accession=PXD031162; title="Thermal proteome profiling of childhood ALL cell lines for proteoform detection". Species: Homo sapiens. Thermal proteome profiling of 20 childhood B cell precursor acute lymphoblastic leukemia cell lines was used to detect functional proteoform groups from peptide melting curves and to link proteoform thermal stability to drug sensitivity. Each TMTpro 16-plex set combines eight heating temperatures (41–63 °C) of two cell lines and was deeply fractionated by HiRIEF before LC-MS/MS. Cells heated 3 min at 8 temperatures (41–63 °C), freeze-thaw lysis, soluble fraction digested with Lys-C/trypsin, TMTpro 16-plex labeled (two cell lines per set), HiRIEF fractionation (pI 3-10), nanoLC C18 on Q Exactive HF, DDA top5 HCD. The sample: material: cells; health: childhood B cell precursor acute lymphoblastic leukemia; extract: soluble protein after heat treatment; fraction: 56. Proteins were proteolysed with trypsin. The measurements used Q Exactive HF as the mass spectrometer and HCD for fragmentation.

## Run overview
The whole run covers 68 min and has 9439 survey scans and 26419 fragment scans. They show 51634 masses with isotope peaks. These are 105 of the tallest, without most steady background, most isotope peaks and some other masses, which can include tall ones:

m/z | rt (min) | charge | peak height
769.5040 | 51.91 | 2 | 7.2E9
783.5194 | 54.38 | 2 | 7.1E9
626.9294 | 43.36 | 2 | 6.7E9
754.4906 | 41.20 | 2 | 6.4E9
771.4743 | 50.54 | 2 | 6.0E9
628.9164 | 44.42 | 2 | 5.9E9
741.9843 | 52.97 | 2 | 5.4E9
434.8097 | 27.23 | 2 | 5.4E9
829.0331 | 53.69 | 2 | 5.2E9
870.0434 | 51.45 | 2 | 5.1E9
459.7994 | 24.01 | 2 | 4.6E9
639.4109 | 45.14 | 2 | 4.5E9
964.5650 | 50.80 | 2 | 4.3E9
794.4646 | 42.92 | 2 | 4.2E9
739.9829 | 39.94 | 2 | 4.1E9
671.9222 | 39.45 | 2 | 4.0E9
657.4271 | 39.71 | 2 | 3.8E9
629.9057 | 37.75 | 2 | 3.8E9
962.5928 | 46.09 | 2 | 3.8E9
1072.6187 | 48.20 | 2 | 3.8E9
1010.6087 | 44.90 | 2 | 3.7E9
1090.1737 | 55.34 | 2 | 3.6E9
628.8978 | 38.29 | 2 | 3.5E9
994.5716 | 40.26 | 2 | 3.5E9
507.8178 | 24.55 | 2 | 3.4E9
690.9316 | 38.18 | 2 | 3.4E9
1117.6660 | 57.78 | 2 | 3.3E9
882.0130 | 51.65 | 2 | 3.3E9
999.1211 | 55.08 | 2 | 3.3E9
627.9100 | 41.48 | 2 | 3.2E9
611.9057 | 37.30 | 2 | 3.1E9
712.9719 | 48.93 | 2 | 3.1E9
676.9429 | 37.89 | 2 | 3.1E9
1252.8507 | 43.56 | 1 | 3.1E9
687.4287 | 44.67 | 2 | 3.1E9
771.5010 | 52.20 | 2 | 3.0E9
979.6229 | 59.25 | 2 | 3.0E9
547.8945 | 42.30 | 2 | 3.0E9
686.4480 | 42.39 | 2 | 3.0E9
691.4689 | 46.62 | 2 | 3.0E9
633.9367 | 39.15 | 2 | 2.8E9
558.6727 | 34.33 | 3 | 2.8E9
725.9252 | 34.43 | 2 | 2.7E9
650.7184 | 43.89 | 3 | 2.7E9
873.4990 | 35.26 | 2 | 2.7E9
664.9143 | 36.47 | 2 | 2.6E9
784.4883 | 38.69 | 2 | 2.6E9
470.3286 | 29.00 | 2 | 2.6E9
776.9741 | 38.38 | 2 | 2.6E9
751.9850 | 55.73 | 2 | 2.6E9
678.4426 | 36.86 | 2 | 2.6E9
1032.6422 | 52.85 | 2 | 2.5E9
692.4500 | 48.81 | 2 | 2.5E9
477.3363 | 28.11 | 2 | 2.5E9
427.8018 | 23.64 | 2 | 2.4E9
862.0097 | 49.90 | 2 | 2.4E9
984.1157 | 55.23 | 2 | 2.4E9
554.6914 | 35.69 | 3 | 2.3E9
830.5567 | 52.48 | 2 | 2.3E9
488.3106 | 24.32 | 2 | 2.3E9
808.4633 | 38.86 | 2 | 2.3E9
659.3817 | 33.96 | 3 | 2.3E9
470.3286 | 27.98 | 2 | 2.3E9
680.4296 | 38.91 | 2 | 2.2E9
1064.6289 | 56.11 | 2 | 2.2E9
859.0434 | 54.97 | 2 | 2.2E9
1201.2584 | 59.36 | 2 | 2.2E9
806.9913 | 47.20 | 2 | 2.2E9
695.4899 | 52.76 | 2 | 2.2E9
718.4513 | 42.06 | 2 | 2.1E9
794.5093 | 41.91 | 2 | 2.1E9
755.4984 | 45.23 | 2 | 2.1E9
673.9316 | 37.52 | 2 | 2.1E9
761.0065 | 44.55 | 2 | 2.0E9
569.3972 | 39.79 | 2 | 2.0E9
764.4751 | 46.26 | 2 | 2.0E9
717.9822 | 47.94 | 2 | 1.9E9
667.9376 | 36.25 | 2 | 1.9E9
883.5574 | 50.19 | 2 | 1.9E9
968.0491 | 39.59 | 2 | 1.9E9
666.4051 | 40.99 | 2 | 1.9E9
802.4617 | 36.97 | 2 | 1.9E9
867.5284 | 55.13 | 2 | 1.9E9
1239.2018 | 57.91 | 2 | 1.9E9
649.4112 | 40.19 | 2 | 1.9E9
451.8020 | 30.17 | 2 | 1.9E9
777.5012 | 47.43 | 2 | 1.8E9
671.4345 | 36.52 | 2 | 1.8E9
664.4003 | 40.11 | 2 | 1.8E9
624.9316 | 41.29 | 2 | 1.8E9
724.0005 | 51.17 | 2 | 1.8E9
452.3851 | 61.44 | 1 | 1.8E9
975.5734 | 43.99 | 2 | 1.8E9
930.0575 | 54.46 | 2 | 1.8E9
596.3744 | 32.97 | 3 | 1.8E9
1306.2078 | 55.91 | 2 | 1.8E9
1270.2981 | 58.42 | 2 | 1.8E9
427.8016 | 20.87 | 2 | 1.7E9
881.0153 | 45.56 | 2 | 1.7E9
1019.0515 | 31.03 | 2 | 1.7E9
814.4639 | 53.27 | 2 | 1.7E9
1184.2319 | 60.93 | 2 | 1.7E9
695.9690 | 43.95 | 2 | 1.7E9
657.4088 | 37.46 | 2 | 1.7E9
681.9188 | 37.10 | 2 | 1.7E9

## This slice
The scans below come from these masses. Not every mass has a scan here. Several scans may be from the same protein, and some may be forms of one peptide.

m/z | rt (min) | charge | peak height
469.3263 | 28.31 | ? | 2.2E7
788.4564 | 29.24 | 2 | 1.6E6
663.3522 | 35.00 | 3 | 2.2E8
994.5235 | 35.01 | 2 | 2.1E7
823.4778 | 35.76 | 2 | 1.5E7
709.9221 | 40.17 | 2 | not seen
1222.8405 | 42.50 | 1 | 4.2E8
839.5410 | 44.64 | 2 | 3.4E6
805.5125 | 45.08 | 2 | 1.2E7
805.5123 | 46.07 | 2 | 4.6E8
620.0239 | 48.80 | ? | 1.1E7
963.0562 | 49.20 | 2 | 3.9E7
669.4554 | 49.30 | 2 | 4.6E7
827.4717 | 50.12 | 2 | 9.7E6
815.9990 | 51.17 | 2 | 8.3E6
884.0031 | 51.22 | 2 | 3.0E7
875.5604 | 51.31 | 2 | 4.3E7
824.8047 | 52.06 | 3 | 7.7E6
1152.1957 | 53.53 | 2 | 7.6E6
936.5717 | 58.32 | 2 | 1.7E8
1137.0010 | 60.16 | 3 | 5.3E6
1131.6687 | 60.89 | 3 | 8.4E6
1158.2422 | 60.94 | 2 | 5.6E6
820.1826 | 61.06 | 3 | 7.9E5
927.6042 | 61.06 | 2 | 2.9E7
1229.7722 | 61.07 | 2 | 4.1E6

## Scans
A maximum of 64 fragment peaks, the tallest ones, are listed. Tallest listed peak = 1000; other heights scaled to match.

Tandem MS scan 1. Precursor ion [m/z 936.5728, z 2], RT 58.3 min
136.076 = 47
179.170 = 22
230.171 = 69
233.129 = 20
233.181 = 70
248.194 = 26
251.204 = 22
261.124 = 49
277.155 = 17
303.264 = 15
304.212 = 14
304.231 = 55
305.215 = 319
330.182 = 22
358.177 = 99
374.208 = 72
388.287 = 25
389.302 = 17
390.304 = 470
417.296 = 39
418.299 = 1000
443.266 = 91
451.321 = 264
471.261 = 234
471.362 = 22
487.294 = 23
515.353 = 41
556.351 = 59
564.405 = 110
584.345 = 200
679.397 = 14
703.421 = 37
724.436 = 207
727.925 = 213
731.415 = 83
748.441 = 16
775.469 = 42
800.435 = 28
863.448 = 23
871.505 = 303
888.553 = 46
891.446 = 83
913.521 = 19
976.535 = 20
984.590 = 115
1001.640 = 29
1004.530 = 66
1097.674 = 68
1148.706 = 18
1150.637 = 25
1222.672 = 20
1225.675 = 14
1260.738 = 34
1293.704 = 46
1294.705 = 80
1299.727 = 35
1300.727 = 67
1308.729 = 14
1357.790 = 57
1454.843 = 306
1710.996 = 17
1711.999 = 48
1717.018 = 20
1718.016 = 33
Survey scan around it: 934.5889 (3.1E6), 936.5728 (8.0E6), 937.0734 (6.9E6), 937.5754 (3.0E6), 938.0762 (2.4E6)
Proposed peptides:
* (tmtpro)-LPPYLIFC(cam)IK(tmtpro) (0.99)
Annotated peaks: 136.076: immonium Y | 233.129: internal PY-28 | 261.124: internal PY | 277.155: internal YL | 305.215: whole tag | 358.177: internal PPY | 374.208: internal PYL | 390.304: a1 | 418.299: b1 | 451.321: y1 | 471.261: internal PPYL | 487.294: internal PYLI | 515.353: b2 | 564.405: y2 | 584.345: internal PPYLI | 679.397: y8^2 | 724.436: y3 | 727.925: y9^2 | 731.415: internal PPYLIF | 775.469: b4 | 871.505: y4 | 888.553: b5 | 984.590: y5 | 1001.640: b6 | 1097.674: y6 | 1148.706: b7 | 1260.738: y7 | 1308.729: b8 | 1357.790: y8 | 1454.843: y9

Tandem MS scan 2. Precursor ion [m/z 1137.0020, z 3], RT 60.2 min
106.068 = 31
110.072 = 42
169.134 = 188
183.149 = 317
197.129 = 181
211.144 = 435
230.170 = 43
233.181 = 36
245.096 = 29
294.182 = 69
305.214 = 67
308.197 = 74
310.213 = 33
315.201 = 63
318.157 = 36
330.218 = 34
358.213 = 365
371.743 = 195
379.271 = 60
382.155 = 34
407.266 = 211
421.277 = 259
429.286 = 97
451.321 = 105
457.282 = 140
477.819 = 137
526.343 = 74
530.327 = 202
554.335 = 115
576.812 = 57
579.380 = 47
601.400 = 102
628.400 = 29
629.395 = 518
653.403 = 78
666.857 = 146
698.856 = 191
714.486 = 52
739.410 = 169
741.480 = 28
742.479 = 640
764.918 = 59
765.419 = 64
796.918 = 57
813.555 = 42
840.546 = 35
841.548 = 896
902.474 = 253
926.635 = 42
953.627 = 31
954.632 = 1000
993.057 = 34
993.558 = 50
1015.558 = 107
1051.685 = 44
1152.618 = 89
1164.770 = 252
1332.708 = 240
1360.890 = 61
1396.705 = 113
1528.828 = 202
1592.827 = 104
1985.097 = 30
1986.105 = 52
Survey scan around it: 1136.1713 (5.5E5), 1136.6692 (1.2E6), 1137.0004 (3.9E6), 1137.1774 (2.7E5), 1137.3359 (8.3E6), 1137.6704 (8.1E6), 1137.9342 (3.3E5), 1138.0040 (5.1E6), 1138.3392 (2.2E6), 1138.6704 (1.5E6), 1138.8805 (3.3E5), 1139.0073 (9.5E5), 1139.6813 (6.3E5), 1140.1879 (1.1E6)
Proposed peptides:
* (tmtpro)-PQVIVLPIPVPIFVPVPM(ox)HLYC(cam)QK(tmtpro) (0.99)
Annotated peaks: 110.072: immonium H | 169.134: internal PV-28 | 183.149: internal LP-28 | 197.129: internal PV | 211.144: internal LP | 245.096: internal PM(ox) | 294.182: internal PVP | 305.214: whole tag | 308.197: internal PIP | 310.213: internal VLP | 358.213: internal PIF | 382.155: internal PM(ox)H | 407.266: internal PIPV | 451.321: y1 | 457.282: internal VPIF | 530.327: b2 | 554.335: internal PVPIF | 576.812: y6^2 | 579.380: y2 | 601.400: a3 | 629.395: b3 | 653.403: internal PVPIFV | 666.857: y8-64^2 | 698.856: y8^2 | 714.486: a4 | 739.410: y3 | 742.479: b4 | 764.918: y10-64^2 | 765.419: y10-64^2 iso1 | 796.918: y10^2 | 813.555: a5 | 841.548: b5 | 902.474: y4 | 926.635: a6 | 954.632: b6 | 1015.558: y5 | 1051.685: b7 | 1152.618: y6 | 1164.770: b8 | 1332.708: y8-64 | 1360.890: b10 | 1396.705: y8 | 1528.828: y10-64 | 1592.827: y10 | 1985.097: y14-64 | 1986.105: y14-64 iso1

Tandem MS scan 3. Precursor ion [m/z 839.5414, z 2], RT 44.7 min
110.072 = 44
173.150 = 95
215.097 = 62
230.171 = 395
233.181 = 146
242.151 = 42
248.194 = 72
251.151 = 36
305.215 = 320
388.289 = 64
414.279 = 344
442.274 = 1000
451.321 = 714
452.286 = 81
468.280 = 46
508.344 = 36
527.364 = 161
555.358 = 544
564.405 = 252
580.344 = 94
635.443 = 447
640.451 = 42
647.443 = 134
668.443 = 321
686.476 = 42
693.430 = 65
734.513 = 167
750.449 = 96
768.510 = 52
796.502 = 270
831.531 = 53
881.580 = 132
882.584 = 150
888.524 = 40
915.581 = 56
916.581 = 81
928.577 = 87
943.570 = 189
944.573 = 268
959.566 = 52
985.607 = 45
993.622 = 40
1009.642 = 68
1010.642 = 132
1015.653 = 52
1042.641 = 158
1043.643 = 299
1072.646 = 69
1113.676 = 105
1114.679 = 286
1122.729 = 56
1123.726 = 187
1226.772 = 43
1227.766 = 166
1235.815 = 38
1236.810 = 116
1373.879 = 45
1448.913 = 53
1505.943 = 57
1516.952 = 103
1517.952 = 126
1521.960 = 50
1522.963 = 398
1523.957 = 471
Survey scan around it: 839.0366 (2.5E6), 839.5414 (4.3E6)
Proposed peptides:
* (tmtpro)-HILQFVAIK(tmtpro) via the M+1 peak (0.99)
Annotated peaks: 110.072: immonium H | 242.151: internal LQ | 305.215: whole tag | 414.279: a1 | 442.274: b1 | 451.321: y1 | 527.364: a2 | 555.358: b2 | 564.405: y2 | 635.443: y3 | 640.451: a3 | 668.443: b3 | 734.513: y4 | 768.510: a4 | 796.502: b4 | 881.580: y5 | 882.584: y5 iso1 | 915.581: a5 | 916.581: a5 iso1 | 943.570: b5 | 944.573: b5 iso1 | 1009.642: y6 | 1010.642: y6 iso1 | 1042.641: b6 | 1043.643: b6 iso1 | 1113.676: b7 | 1114.679: b7 iso1 | 1122.729: y7 | 1123.726: y7 iso1 | 1235.815: y8 | 1236.810: y8 iso1

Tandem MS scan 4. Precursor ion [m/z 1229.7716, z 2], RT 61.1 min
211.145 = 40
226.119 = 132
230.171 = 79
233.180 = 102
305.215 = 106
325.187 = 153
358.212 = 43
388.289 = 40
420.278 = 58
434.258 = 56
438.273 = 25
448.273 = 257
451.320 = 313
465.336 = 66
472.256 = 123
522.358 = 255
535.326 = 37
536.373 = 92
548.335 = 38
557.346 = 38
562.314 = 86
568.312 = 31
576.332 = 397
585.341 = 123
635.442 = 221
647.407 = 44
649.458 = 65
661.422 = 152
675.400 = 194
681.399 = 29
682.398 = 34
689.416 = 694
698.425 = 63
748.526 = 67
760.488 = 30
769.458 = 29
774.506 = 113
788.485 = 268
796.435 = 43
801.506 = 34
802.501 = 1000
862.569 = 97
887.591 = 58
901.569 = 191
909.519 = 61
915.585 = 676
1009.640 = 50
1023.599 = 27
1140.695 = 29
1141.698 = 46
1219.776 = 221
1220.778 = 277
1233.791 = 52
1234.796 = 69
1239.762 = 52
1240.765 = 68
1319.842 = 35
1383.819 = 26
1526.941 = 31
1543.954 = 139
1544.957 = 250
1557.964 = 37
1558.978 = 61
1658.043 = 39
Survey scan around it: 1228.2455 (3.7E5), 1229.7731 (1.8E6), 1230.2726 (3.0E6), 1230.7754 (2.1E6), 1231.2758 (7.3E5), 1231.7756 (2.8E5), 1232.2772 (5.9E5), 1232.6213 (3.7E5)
Proposed peptides:
* (tmtpro)-E(me)QLIIPQVPLFNILAK(tmtpro) (0.90)
Annotated peaks: 211.145: internal IP | 226.119: internal PQ | 305.215: whole tag | 325.187: internal PQV | 358.212: internal PLF | 420.278: a1 | 438.273: internal IPQV | 448.273: b1 | 451.320: y1 | 472.256: internal PLFN | 522.358: y2 | 535.326: internal PQVPL | 548.335: a2 | 576.332: b2 | 585.341: internal PLFNI | 635.442: y3 | 661.422: a3 | 682.398: internal PQVPLF | 689.416: b3 | 698.425: internal PLFNIL | 748.526: y4 | 774.506: a4 | 802.501: b4 | 862.569: y5 | 887.591: a5 | 915.585: b5 | 1009.640: y6 | 1140.695: b7 | 1219.776: y8 | 1220.778: y8 iso1 | 1239.762: b8 | 1240.765: b8 iso1 | 1526.941: y11-17 | 1543.954: y11 | 1544.957: y11 iso1

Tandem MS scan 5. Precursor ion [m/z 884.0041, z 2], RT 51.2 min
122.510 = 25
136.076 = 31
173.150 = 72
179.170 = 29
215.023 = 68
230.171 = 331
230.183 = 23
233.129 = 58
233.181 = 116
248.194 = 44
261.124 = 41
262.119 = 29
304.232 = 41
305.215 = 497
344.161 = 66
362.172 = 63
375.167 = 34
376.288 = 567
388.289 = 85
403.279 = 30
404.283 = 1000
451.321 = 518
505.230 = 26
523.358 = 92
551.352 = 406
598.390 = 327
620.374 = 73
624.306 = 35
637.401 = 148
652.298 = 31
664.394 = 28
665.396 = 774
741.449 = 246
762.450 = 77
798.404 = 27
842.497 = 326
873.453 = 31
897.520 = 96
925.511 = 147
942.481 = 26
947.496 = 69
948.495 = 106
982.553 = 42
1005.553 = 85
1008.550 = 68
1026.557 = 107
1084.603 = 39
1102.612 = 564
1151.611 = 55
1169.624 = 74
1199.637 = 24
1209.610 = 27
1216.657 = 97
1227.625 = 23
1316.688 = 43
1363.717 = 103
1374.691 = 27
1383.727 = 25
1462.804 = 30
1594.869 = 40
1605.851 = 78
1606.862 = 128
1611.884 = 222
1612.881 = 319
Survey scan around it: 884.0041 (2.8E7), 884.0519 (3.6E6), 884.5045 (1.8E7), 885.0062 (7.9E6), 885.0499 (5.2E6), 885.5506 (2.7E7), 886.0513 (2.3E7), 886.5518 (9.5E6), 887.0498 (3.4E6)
Proposed peptides:
* (tmtpro)-VFNPYTE(me)FK(tmtpro) (0.90)
Annotated peaks: 136.076: immonium Y | 233.129: internal PY-28 | 261.124: internal PY | 262.119: internal FN | 305.215: whole tag | 344.161: internal PYT-18 | 362.172: internal PYT | 375.167: internal NPY | 376.288: a1 | 404.283: b1 | 451.321: y1 | 505.230: internal PYTE(me) | 523.358: a2 | 551.352: b2 | 598.390: y2 | 637.401: a3 | 652.298: internal PYTE(me)F | 665.396: b3 | 741.449: y3 | 762.450: b4 | 842.497: y4 | 897.520: a5 | 925.511: b5 | 1005.553: y5 | 1008.550: b6-18 | 1026.557: b6 | 1084.603: y6-18 | 1102.612: y6 | 1151.611: b7-18 | 1169.624: b7 | 1199.637: y7-17 | 1216.657: y7 | 1316.688: b8 | 1363.717: y8

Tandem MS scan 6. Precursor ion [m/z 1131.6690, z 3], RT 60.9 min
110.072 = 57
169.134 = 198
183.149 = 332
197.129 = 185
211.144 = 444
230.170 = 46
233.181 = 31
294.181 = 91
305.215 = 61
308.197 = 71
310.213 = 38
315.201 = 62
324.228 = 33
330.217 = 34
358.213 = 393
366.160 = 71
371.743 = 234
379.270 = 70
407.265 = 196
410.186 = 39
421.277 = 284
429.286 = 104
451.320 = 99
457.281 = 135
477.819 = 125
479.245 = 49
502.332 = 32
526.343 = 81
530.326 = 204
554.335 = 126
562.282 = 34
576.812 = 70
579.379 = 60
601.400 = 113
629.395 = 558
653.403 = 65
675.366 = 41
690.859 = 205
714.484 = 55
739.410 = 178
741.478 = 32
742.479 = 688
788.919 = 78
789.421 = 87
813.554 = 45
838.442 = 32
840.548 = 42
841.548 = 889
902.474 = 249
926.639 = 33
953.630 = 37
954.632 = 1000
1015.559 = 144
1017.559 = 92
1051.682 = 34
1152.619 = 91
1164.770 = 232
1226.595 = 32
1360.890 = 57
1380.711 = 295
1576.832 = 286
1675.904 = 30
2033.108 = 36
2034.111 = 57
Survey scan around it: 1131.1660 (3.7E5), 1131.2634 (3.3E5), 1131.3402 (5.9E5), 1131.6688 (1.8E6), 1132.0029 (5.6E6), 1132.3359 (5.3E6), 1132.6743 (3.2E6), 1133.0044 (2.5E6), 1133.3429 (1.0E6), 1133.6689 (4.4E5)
Against scan 2, the neutral mass is about 16.00 Da lighter. Recurring here: that scan's b10, y1, y2, y3, y4, y5, y6 and y6^2. Moved by the same mass, divided by the ion's charge: scan 2's y8 to 1380.711, y8^2 to 690.859, y10 to 1576.832, y10^2 to 788.919.
Proposed peptides:
* (tmtpro)-PQVIVLPIPVPIFVPVPMHLYC(cam)QK(tmtpro) (0.99)
Annotated peaks: 110.072: immonium H | 169.134: internal PV-28 | 183.149: internal LP-28 | 197.129: internal PV | 211.144: internal LP | 294.181: internal PVP | 305.215: whole tag | 308.197: internal PIP | 310.213: internal VLP | 324.228: internal LPI | 358.213: internal PIF | 366.160: internal PMH | 407.265: internal PIPV | 451.320: y1 | 457.281: internal VPIF | 479.245: internal PMHL | 502.332: a2 | 530.326: b2 | 554.335: internal PVPIF | 562.282: internal PVPMH | 576.812: y6^2 | 579.379: y2 | 601.400: a3 | 629.395: b3 | 653.403: internal PVPIFV | 675.366: internal PVPMHL | 690.859: y8^2 | 714.484: a4 | 739.410: y3 | 742.479: b4 | 788.919: y10^2 | 789.421: y10^2 iso1 | 813.554: a5 | 841.548: b5 | 902.474: y4 | 926.639: a6 | 954.632: b6 | 1015.559: y5 | 1051.682: b7 | 1152.619: y6 | 1164.770: b8 | 1360.890: b10 | 1380.711: y8 | 1576.832: y10 | 1675.904: y11 | 2033.108: y14 | 2034.111: y14 iso1

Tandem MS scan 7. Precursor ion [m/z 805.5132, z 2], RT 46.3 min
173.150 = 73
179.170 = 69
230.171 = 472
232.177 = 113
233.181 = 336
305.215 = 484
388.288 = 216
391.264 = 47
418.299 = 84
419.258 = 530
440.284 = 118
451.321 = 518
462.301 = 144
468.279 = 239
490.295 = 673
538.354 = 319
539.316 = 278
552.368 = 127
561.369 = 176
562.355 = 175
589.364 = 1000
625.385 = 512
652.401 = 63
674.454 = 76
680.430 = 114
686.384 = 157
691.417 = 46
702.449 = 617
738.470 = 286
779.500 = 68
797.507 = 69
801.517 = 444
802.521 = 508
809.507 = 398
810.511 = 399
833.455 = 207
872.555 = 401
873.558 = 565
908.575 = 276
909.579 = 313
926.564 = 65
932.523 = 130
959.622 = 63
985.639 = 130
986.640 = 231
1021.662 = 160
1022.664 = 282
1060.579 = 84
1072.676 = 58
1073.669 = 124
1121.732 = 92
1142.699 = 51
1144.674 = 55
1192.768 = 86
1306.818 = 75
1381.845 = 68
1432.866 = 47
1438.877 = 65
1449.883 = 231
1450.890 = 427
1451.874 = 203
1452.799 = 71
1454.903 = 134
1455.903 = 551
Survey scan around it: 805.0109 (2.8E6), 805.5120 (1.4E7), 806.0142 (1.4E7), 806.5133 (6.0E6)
Proposed peptides:
* (tmtpro)-NAVIVALSSK(tmtpro) (0.99)
Annotated peaks: 305.215: whole tag | 391.264: a1 | 419.258: b1 | 451.321: y1 | 462.301: a2 | 490.295: b2 | 538.354: y2 | 561.369: a3 | 589.364: b3 | 625.385: y3 | 674.454: a4 | 702.449: b4 | 738.470: y4 | 801.517: b5 | 809.507: y5 | 810.511: y5 iso1 | 872.555: b6 | 908.575: y6 | 909.579: y6 iso1 | 985.639: b7 | 1021.662: y7 | 1072.676: b8

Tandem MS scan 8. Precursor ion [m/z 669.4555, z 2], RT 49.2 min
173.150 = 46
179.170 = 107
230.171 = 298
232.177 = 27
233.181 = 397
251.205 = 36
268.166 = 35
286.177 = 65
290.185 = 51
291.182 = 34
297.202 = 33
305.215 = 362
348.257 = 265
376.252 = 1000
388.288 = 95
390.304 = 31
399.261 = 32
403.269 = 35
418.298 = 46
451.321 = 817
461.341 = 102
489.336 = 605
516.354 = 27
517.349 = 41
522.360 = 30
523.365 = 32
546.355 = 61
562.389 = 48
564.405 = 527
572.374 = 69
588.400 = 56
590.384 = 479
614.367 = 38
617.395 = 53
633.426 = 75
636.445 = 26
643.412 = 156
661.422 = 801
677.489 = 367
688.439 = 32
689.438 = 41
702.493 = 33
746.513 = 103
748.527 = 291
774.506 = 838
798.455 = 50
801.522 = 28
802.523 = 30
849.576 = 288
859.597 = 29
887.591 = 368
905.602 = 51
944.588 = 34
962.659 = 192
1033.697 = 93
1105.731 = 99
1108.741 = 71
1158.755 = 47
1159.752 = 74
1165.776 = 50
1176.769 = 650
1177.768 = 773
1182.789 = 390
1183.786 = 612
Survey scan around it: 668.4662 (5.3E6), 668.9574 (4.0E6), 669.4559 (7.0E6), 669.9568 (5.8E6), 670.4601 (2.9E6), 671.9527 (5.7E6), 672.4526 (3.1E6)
Proposed peptides:
* (tmtpro)-ALTALLK(tmtpro) (0.90)
* (tmtpro)-ALTAILK(tmtpro) (0.05)
The I/L forms fit the peaks equally well.
Annotated peaks, taking the likeliest candidate: 268.166: internal LTA-18 | 286.177: internal LTA | 305.215: whole tag | 348.257: a1 | 376.252: b1 | 399.261: internal LTAL | 451.321: y1 | 461.341: a2 | 489.336: b2 | 562.389: a3 | 564.405: y2 | 572.374: b3-18 | 590.384: b3 | 633.426: a4 | 643.412: b4-18 | 661.422: b4 | 677.489: y3 | 746.513: a5 | 748.527: y4 | 774.506: b5 | 849.576: y5 | 859.597: a6 | 887.591: b6 | 962.659: y6

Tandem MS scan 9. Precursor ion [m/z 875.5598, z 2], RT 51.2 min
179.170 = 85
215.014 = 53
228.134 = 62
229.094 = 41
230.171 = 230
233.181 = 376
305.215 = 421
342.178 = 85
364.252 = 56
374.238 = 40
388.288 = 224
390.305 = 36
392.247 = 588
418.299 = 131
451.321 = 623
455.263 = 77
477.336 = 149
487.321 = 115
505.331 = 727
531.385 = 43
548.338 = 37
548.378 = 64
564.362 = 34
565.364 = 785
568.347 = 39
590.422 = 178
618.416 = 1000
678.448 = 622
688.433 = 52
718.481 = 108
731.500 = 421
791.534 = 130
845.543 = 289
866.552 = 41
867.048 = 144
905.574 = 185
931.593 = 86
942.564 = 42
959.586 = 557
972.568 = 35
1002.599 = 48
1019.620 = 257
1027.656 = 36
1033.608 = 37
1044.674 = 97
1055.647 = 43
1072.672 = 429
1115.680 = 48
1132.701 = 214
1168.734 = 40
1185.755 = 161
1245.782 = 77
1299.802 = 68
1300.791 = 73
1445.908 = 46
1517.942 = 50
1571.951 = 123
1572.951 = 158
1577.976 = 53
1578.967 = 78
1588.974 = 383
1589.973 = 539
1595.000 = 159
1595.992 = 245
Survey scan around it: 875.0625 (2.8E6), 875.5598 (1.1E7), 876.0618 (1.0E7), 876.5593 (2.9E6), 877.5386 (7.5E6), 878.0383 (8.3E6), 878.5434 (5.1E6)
Proposed peptides:
* (tmtpro)-SLILNNIINK(tmtpro) (0.99)
Annotated peaks: 228.134: internal LN | 229.094: internal NN | 305.215: whole tag | 342.178: internal LNN | 364.252: a1 | 392.247: b1 | 451.321: y1 | 455.263: internal ILNN | 477.336: a2 | 487.321: b2-18 | 505.331: b2 | 548.338: y2-17 | 565.364: y2 | 590.422: a3 | 618.416: b3 | 678.448: y3 | 731.500: b4 | 791.534: y4 | 845.543: b5 | 866.552: prec-18^2 | 867.048: prec-17^2 | 905.574: y5 | 931.593: a6 | 942.564: b6-17 | 959.586: b6 | 1002.599: y6-17 | 1019.620: y6 | 1044.674: a7 | 1055.647: b7-17 | 1072.672: b7 | 1115.680: y7-17 | 1132.701: y7 | 1168.734: b8-17 | 1185.755: b8 | 1245.782: y8 | 1299.802: b9

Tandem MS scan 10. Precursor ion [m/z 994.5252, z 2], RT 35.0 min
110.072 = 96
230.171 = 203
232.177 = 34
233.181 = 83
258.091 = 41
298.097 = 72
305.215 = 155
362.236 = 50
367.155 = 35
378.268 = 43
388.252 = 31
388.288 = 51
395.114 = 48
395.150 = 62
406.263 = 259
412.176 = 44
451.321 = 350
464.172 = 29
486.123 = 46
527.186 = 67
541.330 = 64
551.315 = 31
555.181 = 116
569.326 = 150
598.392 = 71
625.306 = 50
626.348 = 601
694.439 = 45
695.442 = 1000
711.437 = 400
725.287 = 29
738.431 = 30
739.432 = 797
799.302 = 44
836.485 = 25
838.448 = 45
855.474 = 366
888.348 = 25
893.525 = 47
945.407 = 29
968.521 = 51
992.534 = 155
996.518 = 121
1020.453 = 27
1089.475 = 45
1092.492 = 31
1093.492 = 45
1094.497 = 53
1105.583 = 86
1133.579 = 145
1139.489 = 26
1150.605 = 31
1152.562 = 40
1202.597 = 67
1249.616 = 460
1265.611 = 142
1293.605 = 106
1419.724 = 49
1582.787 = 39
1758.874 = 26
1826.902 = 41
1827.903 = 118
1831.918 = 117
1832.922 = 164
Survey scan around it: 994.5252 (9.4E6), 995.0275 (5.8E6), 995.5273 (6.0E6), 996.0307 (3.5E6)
Proposed peptides:
* (tmtpro)-TYGLPC(cam)HC(cam)PFK(tmtpro) (0.99)
Annotated peaks: 110.072: immonium H | 258.091: internal PC(cam) | 298.097: internal C(cam)H | 305.215: whole tag | 378.268: a1 | 395.150: internal PC(cam)H | 406.263: b1 | 451.321: y1 | 541.330: a2 | 551.315: b2-18 | 555.181: internal PC(cam)HC(cam) | 569.326: b2 | 598.392: y2 | 625.306: y7^2 | 626.348: b3 | 695.442: y3 | 711.437: a4 | 739.432: b4 | 799.302: internal PC(cam)HC(cam)PF | 836.485: b5 | 838.448: y4-17 | 855.474: y4 | 968.521: a6 | 992.534: y5 | 996.518: b6 | 1105.583: a7 | 1133.579: b7 | 1152.562: y6 | 1249.616: y7 | 1265.611: a8 | 1293.605: b8 | 1419.724: y9 | 1582.787: y10

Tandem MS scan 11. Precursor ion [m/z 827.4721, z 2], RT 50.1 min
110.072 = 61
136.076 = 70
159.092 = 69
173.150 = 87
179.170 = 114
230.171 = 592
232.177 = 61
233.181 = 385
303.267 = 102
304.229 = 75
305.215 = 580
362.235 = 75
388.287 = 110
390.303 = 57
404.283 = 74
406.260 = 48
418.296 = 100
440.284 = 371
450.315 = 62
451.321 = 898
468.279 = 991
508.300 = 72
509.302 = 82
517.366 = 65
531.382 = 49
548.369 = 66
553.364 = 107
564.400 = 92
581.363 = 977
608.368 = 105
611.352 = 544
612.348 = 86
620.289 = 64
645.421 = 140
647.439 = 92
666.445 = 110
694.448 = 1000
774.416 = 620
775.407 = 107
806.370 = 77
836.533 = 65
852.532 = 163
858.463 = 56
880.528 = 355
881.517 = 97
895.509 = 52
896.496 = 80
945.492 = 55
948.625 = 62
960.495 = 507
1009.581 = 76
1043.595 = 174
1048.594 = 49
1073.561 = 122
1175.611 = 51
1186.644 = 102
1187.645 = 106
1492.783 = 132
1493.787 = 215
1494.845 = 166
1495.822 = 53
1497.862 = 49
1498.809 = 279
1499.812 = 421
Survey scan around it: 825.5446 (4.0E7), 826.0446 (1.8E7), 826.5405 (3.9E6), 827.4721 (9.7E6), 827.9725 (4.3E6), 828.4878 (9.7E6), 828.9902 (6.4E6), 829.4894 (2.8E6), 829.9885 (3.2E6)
Proposed peptides:
* (tmtpro)-YLLWYC(cam)K(tmtpro) (0.99)
Annotated peaks: 136.076: immonium Y | 159.092: immonium W | 305.215: whole tag | 440.284: a1 | 451.321: y1 | 468.279: b1 | 553.364: a2 | 581.363: b2 | 611.352: y2 | 694.448: b3 | 774.416: y3 | 852.532: a4 | 880.528: b4 | 960.495: y4 | 1043.595: b5

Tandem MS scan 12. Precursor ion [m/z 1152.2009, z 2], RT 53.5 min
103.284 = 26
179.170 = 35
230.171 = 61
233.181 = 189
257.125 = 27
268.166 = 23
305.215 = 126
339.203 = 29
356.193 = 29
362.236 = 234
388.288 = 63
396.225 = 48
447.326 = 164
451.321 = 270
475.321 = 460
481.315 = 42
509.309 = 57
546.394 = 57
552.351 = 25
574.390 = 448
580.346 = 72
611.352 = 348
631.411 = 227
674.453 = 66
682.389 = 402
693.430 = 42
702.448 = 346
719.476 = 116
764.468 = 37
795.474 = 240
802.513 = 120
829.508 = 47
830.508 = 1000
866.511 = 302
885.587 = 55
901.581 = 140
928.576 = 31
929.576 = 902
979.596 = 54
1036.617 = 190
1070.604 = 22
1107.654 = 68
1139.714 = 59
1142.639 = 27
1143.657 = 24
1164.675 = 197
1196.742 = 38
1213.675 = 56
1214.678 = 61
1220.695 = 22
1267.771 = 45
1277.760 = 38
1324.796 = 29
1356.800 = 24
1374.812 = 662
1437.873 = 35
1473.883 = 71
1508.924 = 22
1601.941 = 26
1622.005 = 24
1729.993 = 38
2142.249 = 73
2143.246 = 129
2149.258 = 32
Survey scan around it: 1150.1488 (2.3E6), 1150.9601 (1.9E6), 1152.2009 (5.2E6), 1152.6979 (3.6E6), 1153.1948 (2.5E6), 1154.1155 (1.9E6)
Proposed peptides:
* (tmtpro)-GIVGAQVPLGAGIALAC(cam)K(tmtpro) (0.90)
Annotated peaks: 257.125: internal GAQ | 268.166: internal PLG | 305.215: whole tag | 339.203: internal PLGA | 356.193: internal VGAQ | 362.236: b1 | 396.225: internal AQVP | 447.326: a2 | 451.321: y1 | 475.321: b2 | 509.309: internal PLGAGI | 546.394: a3 | 574.390: b3 | 611.352: y2 | 631.411: b4 | 674.453: a5 | 682.389: y3 | 702.448: b5 | 795.474: y4 | 802.513: a6 | 830.508: b6 | 866.511: y5 | 901.581: a7 | 929.576: b7 | 979.596: y6 | 1036.617: y7 | 1107.654: y8 | 1139.714: b9 | 1164.675: y9 | 1196.742: b10 | 1267.771: b11 | 1277.760: y10 | 1324.796: b12 | 1374.812: y11 | 1437.873: b13 | 1473.883: y12 | 1508.924: b14 | 1601.941: y13 | 1622.005: b15 | 1729.993: y15

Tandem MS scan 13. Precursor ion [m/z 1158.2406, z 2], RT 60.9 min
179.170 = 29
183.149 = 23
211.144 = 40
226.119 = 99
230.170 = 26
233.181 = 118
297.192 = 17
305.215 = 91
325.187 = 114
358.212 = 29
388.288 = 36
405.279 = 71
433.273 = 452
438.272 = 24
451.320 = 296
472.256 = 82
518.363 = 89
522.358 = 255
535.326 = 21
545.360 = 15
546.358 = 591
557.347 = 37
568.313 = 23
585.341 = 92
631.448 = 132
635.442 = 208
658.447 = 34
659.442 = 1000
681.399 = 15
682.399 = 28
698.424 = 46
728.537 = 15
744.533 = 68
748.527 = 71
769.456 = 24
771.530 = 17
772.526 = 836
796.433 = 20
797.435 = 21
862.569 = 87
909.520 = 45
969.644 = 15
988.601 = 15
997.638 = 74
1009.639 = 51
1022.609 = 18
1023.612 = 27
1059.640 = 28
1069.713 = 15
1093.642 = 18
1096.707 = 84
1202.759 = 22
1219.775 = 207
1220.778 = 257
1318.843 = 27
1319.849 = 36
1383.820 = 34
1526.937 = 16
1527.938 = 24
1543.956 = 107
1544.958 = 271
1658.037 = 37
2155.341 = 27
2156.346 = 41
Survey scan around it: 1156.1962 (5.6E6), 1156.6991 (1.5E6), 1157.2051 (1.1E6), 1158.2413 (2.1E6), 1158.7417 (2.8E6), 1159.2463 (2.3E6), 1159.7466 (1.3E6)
Relative to scan 4, this peptide measures about 143.06 Da lighter. The peaks in common include scan 4's y1, y2, y3, y4, y5, y6, y8 and y11. Moved by the same mass: scan 4's b2 to 433.273 (b1 here), b3 to 546.358 (b2 here), b4 to 659.442 (b3 here), b5 to 772.526 (b4 here), b7 to 997.638 (b6 here).
Proposed peptides:
* (tmtpro)-QLIIPQVPLFNILAK(tmtpro) (0.99)
Annotated peaks: 183.149: internal IP-28 | 211.144: internal IP | 226.119: internal PQ | 305.215: whole tag | 325.187: internal PQV | 358.212: internal PLF | 405.279: a1 | 433.273: b1 | 438.272: internal IPQV | 451.320: y1 | 472.256: internal PLFN | 518.363: a2 | 522.358: y2 | 535.326: internal PQVPL | 546.358: b2 | 585.341: internal PLFNI | 631.448: a3 | 635.442: y3 | 659.442: b3 | 698.424: internal PLFNIL | 744.533: a4 | 748.527: y4 | 772.526: b4 | 862.569: y5 | 969.644: a6 | 997.638: b6 | 1009.639: y6 | 1096.707: b7 | 1202.759: y8-17 | 1219.775: y8 | 1220.778: y8 iso1 | 1318.843: y9 | 1319.849: y9 iso1 | 1526.937: y11-17 | 1527.938: y11-17 iso1 | 1543.956: y11

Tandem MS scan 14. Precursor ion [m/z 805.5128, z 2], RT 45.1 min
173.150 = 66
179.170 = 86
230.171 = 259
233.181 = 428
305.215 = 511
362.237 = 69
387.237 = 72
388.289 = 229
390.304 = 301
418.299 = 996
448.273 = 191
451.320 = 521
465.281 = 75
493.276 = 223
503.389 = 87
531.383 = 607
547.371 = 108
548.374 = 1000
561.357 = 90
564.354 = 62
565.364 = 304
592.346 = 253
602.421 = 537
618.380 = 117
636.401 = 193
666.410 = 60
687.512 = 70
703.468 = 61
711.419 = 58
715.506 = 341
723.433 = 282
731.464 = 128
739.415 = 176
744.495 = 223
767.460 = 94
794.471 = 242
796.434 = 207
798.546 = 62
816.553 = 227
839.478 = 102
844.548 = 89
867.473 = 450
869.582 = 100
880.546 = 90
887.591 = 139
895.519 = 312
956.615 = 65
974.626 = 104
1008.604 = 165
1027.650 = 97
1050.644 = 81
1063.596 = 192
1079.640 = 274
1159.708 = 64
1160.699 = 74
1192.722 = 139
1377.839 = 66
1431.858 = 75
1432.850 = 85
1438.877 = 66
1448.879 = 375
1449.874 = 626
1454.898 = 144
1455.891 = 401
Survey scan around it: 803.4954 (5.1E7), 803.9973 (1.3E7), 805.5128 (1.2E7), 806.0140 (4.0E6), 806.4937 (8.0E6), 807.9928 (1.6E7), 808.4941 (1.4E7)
Proposed peptides:
* (tmtpro)-LIALTASANK(tmtpro) (0.99)
Annotated peaks: 305.215: whole tag | 390.304: a1 | 418.299: b1 | 451.320: y1 | 503.389: a2 | 531.383: b2 | 565.364: y2 | 602.421: b3 | 636.401: y3 | 687.512: a4 | 715.506: b4 | 723.433: y4 | 794.471: y5 | 798.546: b5-18 | 816.553: b5 | 869.582: b6-18 | 887.591: b6 | 895.519: y6 | 956.615: b7-18 | 974.626: b7 | 1008.604: y7 | 1027.650: b8-18 | 1079.640: y8 | 1159.708: b9 | 1192.722: y9

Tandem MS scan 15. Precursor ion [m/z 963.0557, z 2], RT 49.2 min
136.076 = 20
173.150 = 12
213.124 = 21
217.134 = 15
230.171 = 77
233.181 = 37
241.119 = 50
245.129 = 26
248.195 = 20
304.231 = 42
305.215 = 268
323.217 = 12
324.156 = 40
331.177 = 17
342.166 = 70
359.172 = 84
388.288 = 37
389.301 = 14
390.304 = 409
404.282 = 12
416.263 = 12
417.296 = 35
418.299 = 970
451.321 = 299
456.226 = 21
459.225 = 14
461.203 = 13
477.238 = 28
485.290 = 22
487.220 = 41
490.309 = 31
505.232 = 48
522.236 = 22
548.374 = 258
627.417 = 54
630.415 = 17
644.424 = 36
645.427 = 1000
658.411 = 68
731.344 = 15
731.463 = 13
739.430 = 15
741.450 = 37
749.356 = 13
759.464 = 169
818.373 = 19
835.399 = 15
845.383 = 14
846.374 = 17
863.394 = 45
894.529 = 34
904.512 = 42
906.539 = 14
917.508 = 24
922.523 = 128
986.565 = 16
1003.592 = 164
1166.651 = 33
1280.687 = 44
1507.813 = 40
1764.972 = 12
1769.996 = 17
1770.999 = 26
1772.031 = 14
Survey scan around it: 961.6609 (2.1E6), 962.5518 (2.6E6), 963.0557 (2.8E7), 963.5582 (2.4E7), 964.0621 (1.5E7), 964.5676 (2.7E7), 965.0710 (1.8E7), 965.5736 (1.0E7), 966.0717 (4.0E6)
Proposed peptides:
* (tmtpro)-IPE(me)TYPFNPPK(tmtpro) (0.90)
Annotated peaks: 136.076: immonium Y | 213.124: internal PE(me)-28 | 217.134: internal PF-28 | 241.119: internal PE(me) | 245.129: internal PF | 305.215: whole tag | 324.156: internal PE(me)T-18 | 342.166: internal PE(me)T | 359.172: internal PFN | 390.304: a1 | 418.299: b1 | 451.321: y1 | 456.226: internal PFNP | 505.232: internal PE(me)TY | 522.236: internal YPFN | 548.374: y2 | 627.417: y3-18 | 630.415: a3 | 645.427: y3 | 658.411: b3 | 731.463: a4 | 741.450: b4-18 | 749.356: internal PE(me)TYPF | 759.464: b4 | 894.529: a5 | 904.512: b5-18 | 906.539: y5 | 922.523: b5 | 986.565: y6-17 | 1003.592: y6 | 1166.651: b7 | 1280.687: b8 | 1507.813: y10

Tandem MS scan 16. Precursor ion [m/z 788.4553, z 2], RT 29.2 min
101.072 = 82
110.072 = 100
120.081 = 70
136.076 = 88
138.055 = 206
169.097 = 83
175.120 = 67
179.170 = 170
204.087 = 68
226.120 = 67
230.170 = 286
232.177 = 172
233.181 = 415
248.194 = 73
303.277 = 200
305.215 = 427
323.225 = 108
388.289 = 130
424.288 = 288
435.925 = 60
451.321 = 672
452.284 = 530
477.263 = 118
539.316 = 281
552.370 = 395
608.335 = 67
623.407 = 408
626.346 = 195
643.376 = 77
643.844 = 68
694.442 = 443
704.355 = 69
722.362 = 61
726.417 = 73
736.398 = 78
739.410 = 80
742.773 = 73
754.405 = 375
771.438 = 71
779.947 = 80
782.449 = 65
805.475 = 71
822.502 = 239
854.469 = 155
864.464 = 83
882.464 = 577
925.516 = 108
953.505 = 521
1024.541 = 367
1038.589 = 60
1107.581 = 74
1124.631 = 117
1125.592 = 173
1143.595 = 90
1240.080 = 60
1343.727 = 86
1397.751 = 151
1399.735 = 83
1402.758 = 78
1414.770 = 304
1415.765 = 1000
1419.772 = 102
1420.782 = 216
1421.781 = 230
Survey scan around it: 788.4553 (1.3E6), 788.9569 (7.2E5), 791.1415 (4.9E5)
Proposed peptides:
* (tmtpro)-FSSQQAATK(tmtpro) (0.99)
Annotated peaks: 101.072: immonium Q | 120.081: immonium F | 305.215: whole tag | 424.288: a1 | 451.321: y1 | 452.284: b1 | 539.316: b2 | 552.370: y2 | 608.335: b3-18 | 623.407: y3 | 626.346: b3 | 694.442: y4 | 726.417: a4 | 736.398: b4-18 | 754.405: b4 | 779.947: prec-17^2 | 805.475: y5-17 | 822.502: y5 | 854.469: a5 | 864.464: b5-18 | 882.464: b5 | 953.505: b6 | 1024.541: b7 | 1107.581: b8-18 | 1124.631: y8 | 1125.592: b8

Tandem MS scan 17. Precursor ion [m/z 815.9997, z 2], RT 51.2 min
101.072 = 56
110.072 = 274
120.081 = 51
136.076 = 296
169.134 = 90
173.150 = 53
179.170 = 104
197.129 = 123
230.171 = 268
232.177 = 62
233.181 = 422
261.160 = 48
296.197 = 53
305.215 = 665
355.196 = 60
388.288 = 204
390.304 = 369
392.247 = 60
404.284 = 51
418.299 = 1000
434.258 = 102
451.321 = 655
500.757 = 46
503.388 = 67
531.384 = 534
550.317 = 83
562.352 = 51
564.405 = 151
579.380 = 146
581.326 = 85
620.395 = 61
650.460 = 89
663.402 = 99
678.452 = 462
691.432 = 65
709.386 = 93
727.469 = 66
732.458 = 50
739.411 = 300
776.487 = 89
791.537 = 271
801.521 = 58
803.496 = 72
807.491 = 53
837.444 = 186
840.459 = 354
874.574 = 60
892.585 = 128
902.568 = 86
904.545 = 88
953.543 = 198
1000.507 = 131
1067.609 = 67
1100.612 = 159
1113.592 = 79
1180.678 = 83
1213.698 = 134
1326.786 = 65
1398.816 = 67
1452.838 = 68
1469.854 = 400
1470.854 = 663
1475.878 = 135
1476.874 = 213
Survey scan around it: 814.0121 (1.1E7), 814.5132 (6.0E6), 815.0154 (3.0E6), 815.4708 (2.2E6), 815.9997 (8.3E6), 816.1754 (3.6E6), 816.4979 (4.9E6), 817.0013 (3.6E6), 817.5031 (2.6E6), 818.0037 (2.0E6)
Proposed peptides:
* (tmtpro)-LLFLTC(cam)QK(tmtpro) (0.99)
Annotated peaks: 101.072: immonium Q | 120.081: immonium F | 261.160: internal LF | 305.215: whole tag | 390.304: a1 | 418.299: b1 | 451.321: y1 | 503.388: a2 | 531.384: b2 | 562.352: y2-17 | 579.380: y2 | 650.460: a3 | 678.452: b3 | 739.411: y3 | 791.537: b4 | 807.491: prec-17^2 | 840.459: y4 | 874.574: b5-18 | 892.585: b5 | 953.543: y5 | 1100.612: y6 | 1180.678: b7 | 1213.698: y7

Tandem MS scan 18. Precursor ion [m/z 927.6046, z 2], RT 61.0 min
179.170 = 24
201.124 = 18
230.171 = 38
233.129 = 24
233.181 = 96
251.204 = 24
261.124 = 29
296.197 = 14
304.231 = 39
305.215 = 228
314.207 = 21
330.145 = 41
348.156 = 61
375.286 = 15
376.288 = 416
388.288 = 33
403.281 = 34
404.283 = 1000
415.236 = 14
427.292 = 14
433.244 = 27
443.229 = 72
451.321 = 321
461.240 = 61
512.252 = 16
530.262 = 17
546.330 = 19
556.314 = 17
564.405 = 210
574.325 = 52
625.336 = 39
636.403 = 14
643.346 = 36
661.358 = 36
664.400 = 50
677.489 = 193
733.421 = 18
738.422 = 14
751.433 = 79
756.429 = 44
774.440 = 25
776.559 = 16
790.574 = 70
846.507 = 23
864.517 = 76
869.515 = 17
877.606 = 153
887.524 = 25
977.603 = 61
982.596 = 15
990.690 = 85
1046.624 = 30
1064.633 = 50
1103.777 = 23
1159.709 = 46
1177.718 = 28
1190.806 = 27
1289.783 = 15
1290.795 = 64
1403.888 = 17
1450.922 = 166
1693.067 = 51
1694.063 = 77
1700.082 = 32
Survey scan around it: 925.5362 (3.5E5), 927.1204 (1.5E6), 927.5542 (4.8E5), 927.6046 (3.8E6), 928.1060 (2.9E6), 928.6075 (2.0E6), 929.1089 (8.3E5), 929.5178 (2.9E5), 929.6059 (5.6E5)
Proposed peptides:
* (tmtpro)-VPYSIISLLLK(tmtpro) (0.99)
Annotated peaks: 201.124: internal SI | 233.129: internal PY-28 | 261.124: internal PY | 296.197: internal SII-18 | 305.215: whole tag | 314.207: internal SII | 330.145: internal PYS-18 | 348.156: internal PYS | 376.288: a1 | 404.283: b1 | 427.292: internal IISL | 451.321: y1 | 461.240: internal PYSI | 564.405: y2 | 574.325: internal PYSII | 636.403: a3 | 661.358: internal PYSIIS | 664.400: b3 | 677.489: y3 | 733.421: b4-18 | 751.433: b4 | 790.574: y4 | 846.507: b5-18 | 864.517: b5 | 877.606: y5 | 977.603: b6 | 990.690: y6 | 1046.624: b7-18 | 1064.633: b7 | 1103.777: y7 | 1159.709: b8-18 | 1177.718: b8 | 1190.806: y8 | 1290.795: b9 | 1403.888: b10 | 1450.922: y10

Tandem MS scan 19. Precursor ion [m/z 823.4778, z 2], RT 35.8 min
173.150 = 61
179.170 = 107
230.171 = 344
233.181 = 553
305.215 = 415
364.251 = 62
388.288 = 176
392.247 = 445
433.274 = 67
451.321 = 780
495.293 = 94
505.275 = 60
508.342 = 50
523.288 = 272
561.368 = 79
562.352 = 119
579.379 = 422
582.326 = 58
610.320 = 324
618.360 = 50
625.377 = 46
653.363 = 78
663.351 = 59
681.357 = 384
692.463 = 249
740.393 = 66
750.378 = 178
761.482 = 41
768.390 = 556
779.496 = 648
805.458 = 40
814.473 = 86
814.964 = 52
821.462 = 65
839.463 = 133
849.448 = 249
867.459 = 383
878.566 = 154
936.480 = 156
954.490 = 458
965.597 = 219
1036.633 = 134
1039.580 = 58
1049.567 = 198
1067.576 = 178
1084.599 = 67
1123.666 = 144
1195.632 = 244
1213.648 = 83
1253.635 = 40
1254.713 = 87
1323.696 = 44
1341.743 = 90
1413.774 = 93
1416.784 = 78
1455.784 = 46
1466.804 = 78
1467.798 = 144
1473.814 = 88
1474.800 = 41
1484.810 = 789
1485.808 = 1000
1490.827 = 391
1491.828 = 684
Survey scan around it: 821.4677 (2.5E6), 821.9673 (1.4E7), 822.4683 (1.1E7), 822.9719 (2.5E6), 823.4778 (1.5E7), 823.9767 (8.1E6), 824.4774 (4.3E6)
Proposed peptides:
* (tmtpro)-SMSASVSLQK(tmtpro) (0.99)
Annotated peaks: 305.215: whole tag | 364.251: a1 | 392.247: b1 | 451.321: y1 | 495.293: a2 | 505.275: b2-18 | 523.288: b2 | 561.368: y2-18 | 562.352: y2-17 | 579.379: y2 | 582.326: a3 | 610.320: b3 | 653.363: a4 | 663.351: b4-18 | 681.357: b4 | 692.463: y3 | 740.393: a5 | 750.378: b5-18 | 761.482: y4-18 | 768.390: b5 | 779.496: y4 | 814.473: prec-18^2 | 814.964: prec-17^2 | 839.463: a6 | 849.448: b6-18 | 867.459: b6 | 878.566: y5 | 936.480: b7-18 | 954.490: b7 | 965.597: y6 | 1036.633: y7 | 1039.580: a8 | 1049.567: b8-18 | 1067.576: b8 | 1123.666: y8 | 1195.632: b9 | 1254.713: y9

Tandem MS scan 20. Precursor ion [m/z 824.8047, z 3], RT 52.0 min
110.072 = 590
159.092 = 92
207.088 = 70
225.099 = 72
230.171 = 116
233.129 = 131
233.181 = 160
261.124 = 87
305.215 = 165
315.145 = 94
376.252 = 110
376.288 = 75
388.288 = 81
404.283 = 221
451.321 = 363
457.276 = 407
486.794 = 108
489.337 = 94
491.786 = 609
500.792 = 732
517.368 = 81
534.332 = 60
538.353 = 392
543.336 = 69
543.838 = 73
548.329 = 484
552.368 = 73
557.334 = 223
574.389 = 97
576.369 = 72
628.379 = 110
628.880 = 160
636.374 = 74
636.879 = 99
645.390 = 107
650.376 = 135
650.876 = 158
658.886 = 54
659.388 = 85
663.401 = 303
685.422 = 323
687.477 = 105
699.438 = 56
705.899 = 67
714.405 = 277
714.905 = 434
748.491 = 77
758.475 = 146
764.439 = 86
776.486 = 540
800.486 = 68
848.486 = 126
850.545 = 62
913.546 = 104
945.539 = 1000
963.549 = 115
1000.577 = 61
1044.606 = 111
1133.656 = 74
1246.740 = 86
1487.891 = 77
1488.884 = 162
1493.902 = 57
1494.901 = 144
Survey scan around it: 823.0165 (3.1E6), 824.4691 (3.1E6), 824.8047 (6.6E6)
Proposed peptides:
* (tmtpro)-AISSIHSLWQVPYFSK(tmtpro) via the M+1 peak (0.99)
Annotated peaks: 110.072: immonium H | 159.092: immonium W | 207.088: internal HS-18 | 225.099: internal HS | 233.129: internal PY-28 | 261.124: internal PY | 305.215: whole tag | 315.145: internal WQ | 376.252: b1 | 451.321: y1 | 457.276: b6^2 | 489.337: b2 | 491.786: b7-18^2 | 500.792: b7^2 | 538.353: y2 | 548.329: b8-18^2 | 557.334: b8^2 | 576.369: b3 | 645.390: b4-18 | 650.376: b9^2 | 650.876: b9^2 iso1 | 663.401: b4 | 685.422: y3 | 714.405: b10^2 | 714.905: b10^2 iso1 | 748.491: a5 | 758.475: b5-18 | 776.486: b5 | 848.486: y4 | 913.546: b6 | 945.539: y5 | 1000.577: b7 | 1044.606: y6

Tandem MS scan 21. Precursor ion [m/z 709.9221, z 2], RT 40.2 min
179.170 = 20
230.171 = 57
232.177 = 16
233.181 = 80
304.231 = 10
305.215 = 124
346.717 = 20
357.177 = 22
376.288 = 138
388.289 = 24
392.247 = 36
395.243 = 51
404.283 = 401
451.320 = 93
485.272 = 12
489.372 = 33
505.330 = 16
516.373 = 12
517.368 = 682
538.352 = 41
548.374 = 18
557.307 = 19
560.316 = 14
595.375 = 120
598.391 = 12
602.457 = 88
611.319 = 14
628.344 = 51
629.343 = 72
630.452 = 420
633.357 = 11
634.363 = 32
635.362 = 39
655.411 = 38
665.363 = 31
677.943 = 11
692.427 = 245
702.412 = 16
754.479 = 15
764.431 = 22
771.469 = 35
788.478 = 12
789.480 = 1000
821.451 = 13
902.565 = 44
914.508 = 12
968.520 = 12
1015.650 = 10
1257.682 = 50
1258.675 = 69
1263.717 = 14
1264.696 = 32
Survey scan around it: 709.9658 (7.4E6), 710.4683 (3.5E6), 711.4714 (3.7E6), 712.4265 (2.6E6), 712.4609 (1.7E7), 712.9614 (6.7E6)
Proposed peptides:
* (tmtpro)-SIC(cam)VGFK(tmtpro) (0.85)
* anything else (0.15)
Annotated peaks: 305.215: whole tag | 392.247: b1 | 451.320: y1 | 505.330: b2 | 598.391: y2 | 655.411: y3 | 665.363: b3 | 754.479: y4 | 764.431: b4 | 821.451: b5 | 914.508: y5 | 968.520: b6

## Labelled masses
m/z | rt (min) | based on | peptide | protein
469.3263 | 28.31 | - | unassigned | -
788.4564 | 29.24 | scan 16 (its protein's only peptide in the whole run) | (tmtpro)-FSSQQAATK(tmtpro) | PSIP1 (rests on one peptide)
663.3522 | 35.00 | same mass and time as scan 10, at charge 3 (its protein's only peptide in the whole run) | (tmtpro)-TYGLPC(cam)HC(cam)PFK(tmtpro) | GM2A (rests on one peptide)
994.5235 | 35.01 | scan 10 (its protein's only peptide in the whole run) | (tmtpro)-TYGLPC(cam)HC(cam)PFK(tmtpro) | GM2A (rests on one peptide)
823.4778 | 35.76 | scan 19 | (tmtpro)-SMSASVSLQK(tmtpro) | KNTC1
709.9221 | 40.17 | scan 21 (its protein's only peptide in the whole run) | (tmtpro)-SIC(cam)VGFK(tmtpro) | VPS39 (rests on one peptide)
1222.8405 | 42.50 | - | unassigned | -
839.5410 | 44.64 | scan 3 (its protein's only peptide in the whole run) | (tmtpro)-HILQFVAIK(tmtpro) via the M+1 peak | NUDT9 (rests on one peptide)
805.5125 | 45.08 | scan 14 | (tmtpro)-LIALTASANK(tmtpro) | KNTC1
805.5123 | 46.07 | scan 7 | (tmtpro)-NAVIVALSSK(tmtpro) | UBE2K
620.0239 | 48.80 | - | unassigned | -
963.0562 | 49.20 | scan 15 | (tmtpro)-IPE(me)TYPFNPPK(tmtpro) | UBE2K
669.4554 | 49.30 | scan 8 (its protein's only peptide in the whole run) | (tmtpro)-ALTALLK(tmtpro) | AARSD1 (or a close relative) (rests on one peptide)
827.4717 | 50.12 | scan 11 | (tmtpro)-YLLWYC(cam)K(tmtpro) | ZMYM3
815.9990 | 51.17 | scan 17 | (tmtpro)-LLFLTC(cam)QK(tmtpro) | KNTC1
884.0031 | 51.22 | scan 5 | (tmtpro)-VFNPYTE(me)FK(tmtpro) | EFHD2
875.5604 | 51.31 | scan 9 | (tmtpro)-SLILNNIINK(tmtpro) | KNTC1
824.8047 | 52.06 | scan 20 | (tmtpro)-AISSIHSLWQVPYFSK(tmtpro) via the M+1 peak | KNTC1
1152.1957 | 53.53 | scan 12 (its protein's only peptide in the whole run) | (tmtpro)-GIVGAQVPLGAGIALAC(cam)K(tmtpro) | PDHA1 (rests on one peptide)
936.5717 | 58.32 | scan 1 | (tmtpro)-LPPYLIFC(cam)IK(tmtpro) | USP39
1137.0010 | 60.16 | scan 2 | (tmtpro)-PQVIVLPIPVPIFVPVPM(ox)HLYC(cam)QK(tmtpro) | ZMYM3
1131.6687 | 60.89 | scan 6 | (tmtpro)-PQVIVLPIPVPIFVPVPMHLYC(cam)QK(tmtpro) | ZMYM3
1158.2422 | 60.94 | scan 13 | (tmtpro)-QLIIPQVPLFNILAK(tmtpro) | USP39
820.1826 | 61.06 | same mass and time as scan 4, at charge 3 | (tmtpro)-E(me)QLIIPQVPLFNILAK(tmtpro) | USP39
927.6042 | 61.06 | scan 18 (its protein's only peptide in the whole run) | (tmtpro)-VPYSIISLLLK(tmtpro) | PTPN9 (rests on one peptide)
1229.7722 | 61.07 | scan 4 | (tmtpro)-E(me)QLIIPQVPLFNILAK(tmtpro) | USP39

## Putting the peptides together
- Scans 1, 4 and 13: 3 peptides of Ubiquitin carboxyl-terminal hydrolase 39 (USP39, Q53GS9). These scans cover residues 406-421 and 446-455 of its 565 residues.
- Scans 2, 6 and 11: 2 peptides of Zinc finger MYM-type protein 3 (ZMYM3, Q14202). These scans cover residues 710-716 and 862-885 of its 1370 residues.
- Scans 7 and 15: 2 peptides of Ubiquitin-conjugating enzyme E2 K (UBE2K, P61086). These scans cover residues 62-72 and 177-186 of its 200 residues.
- Scans 9, 14, 17, 19 and 20: 5 peptides of Kinetochore-associated protein 1 (KNTC1, P50748). These scans cover residues 319-328, 590-599, 1102-1109, 2001-2016 and 2126-2135 of its 2209 residues.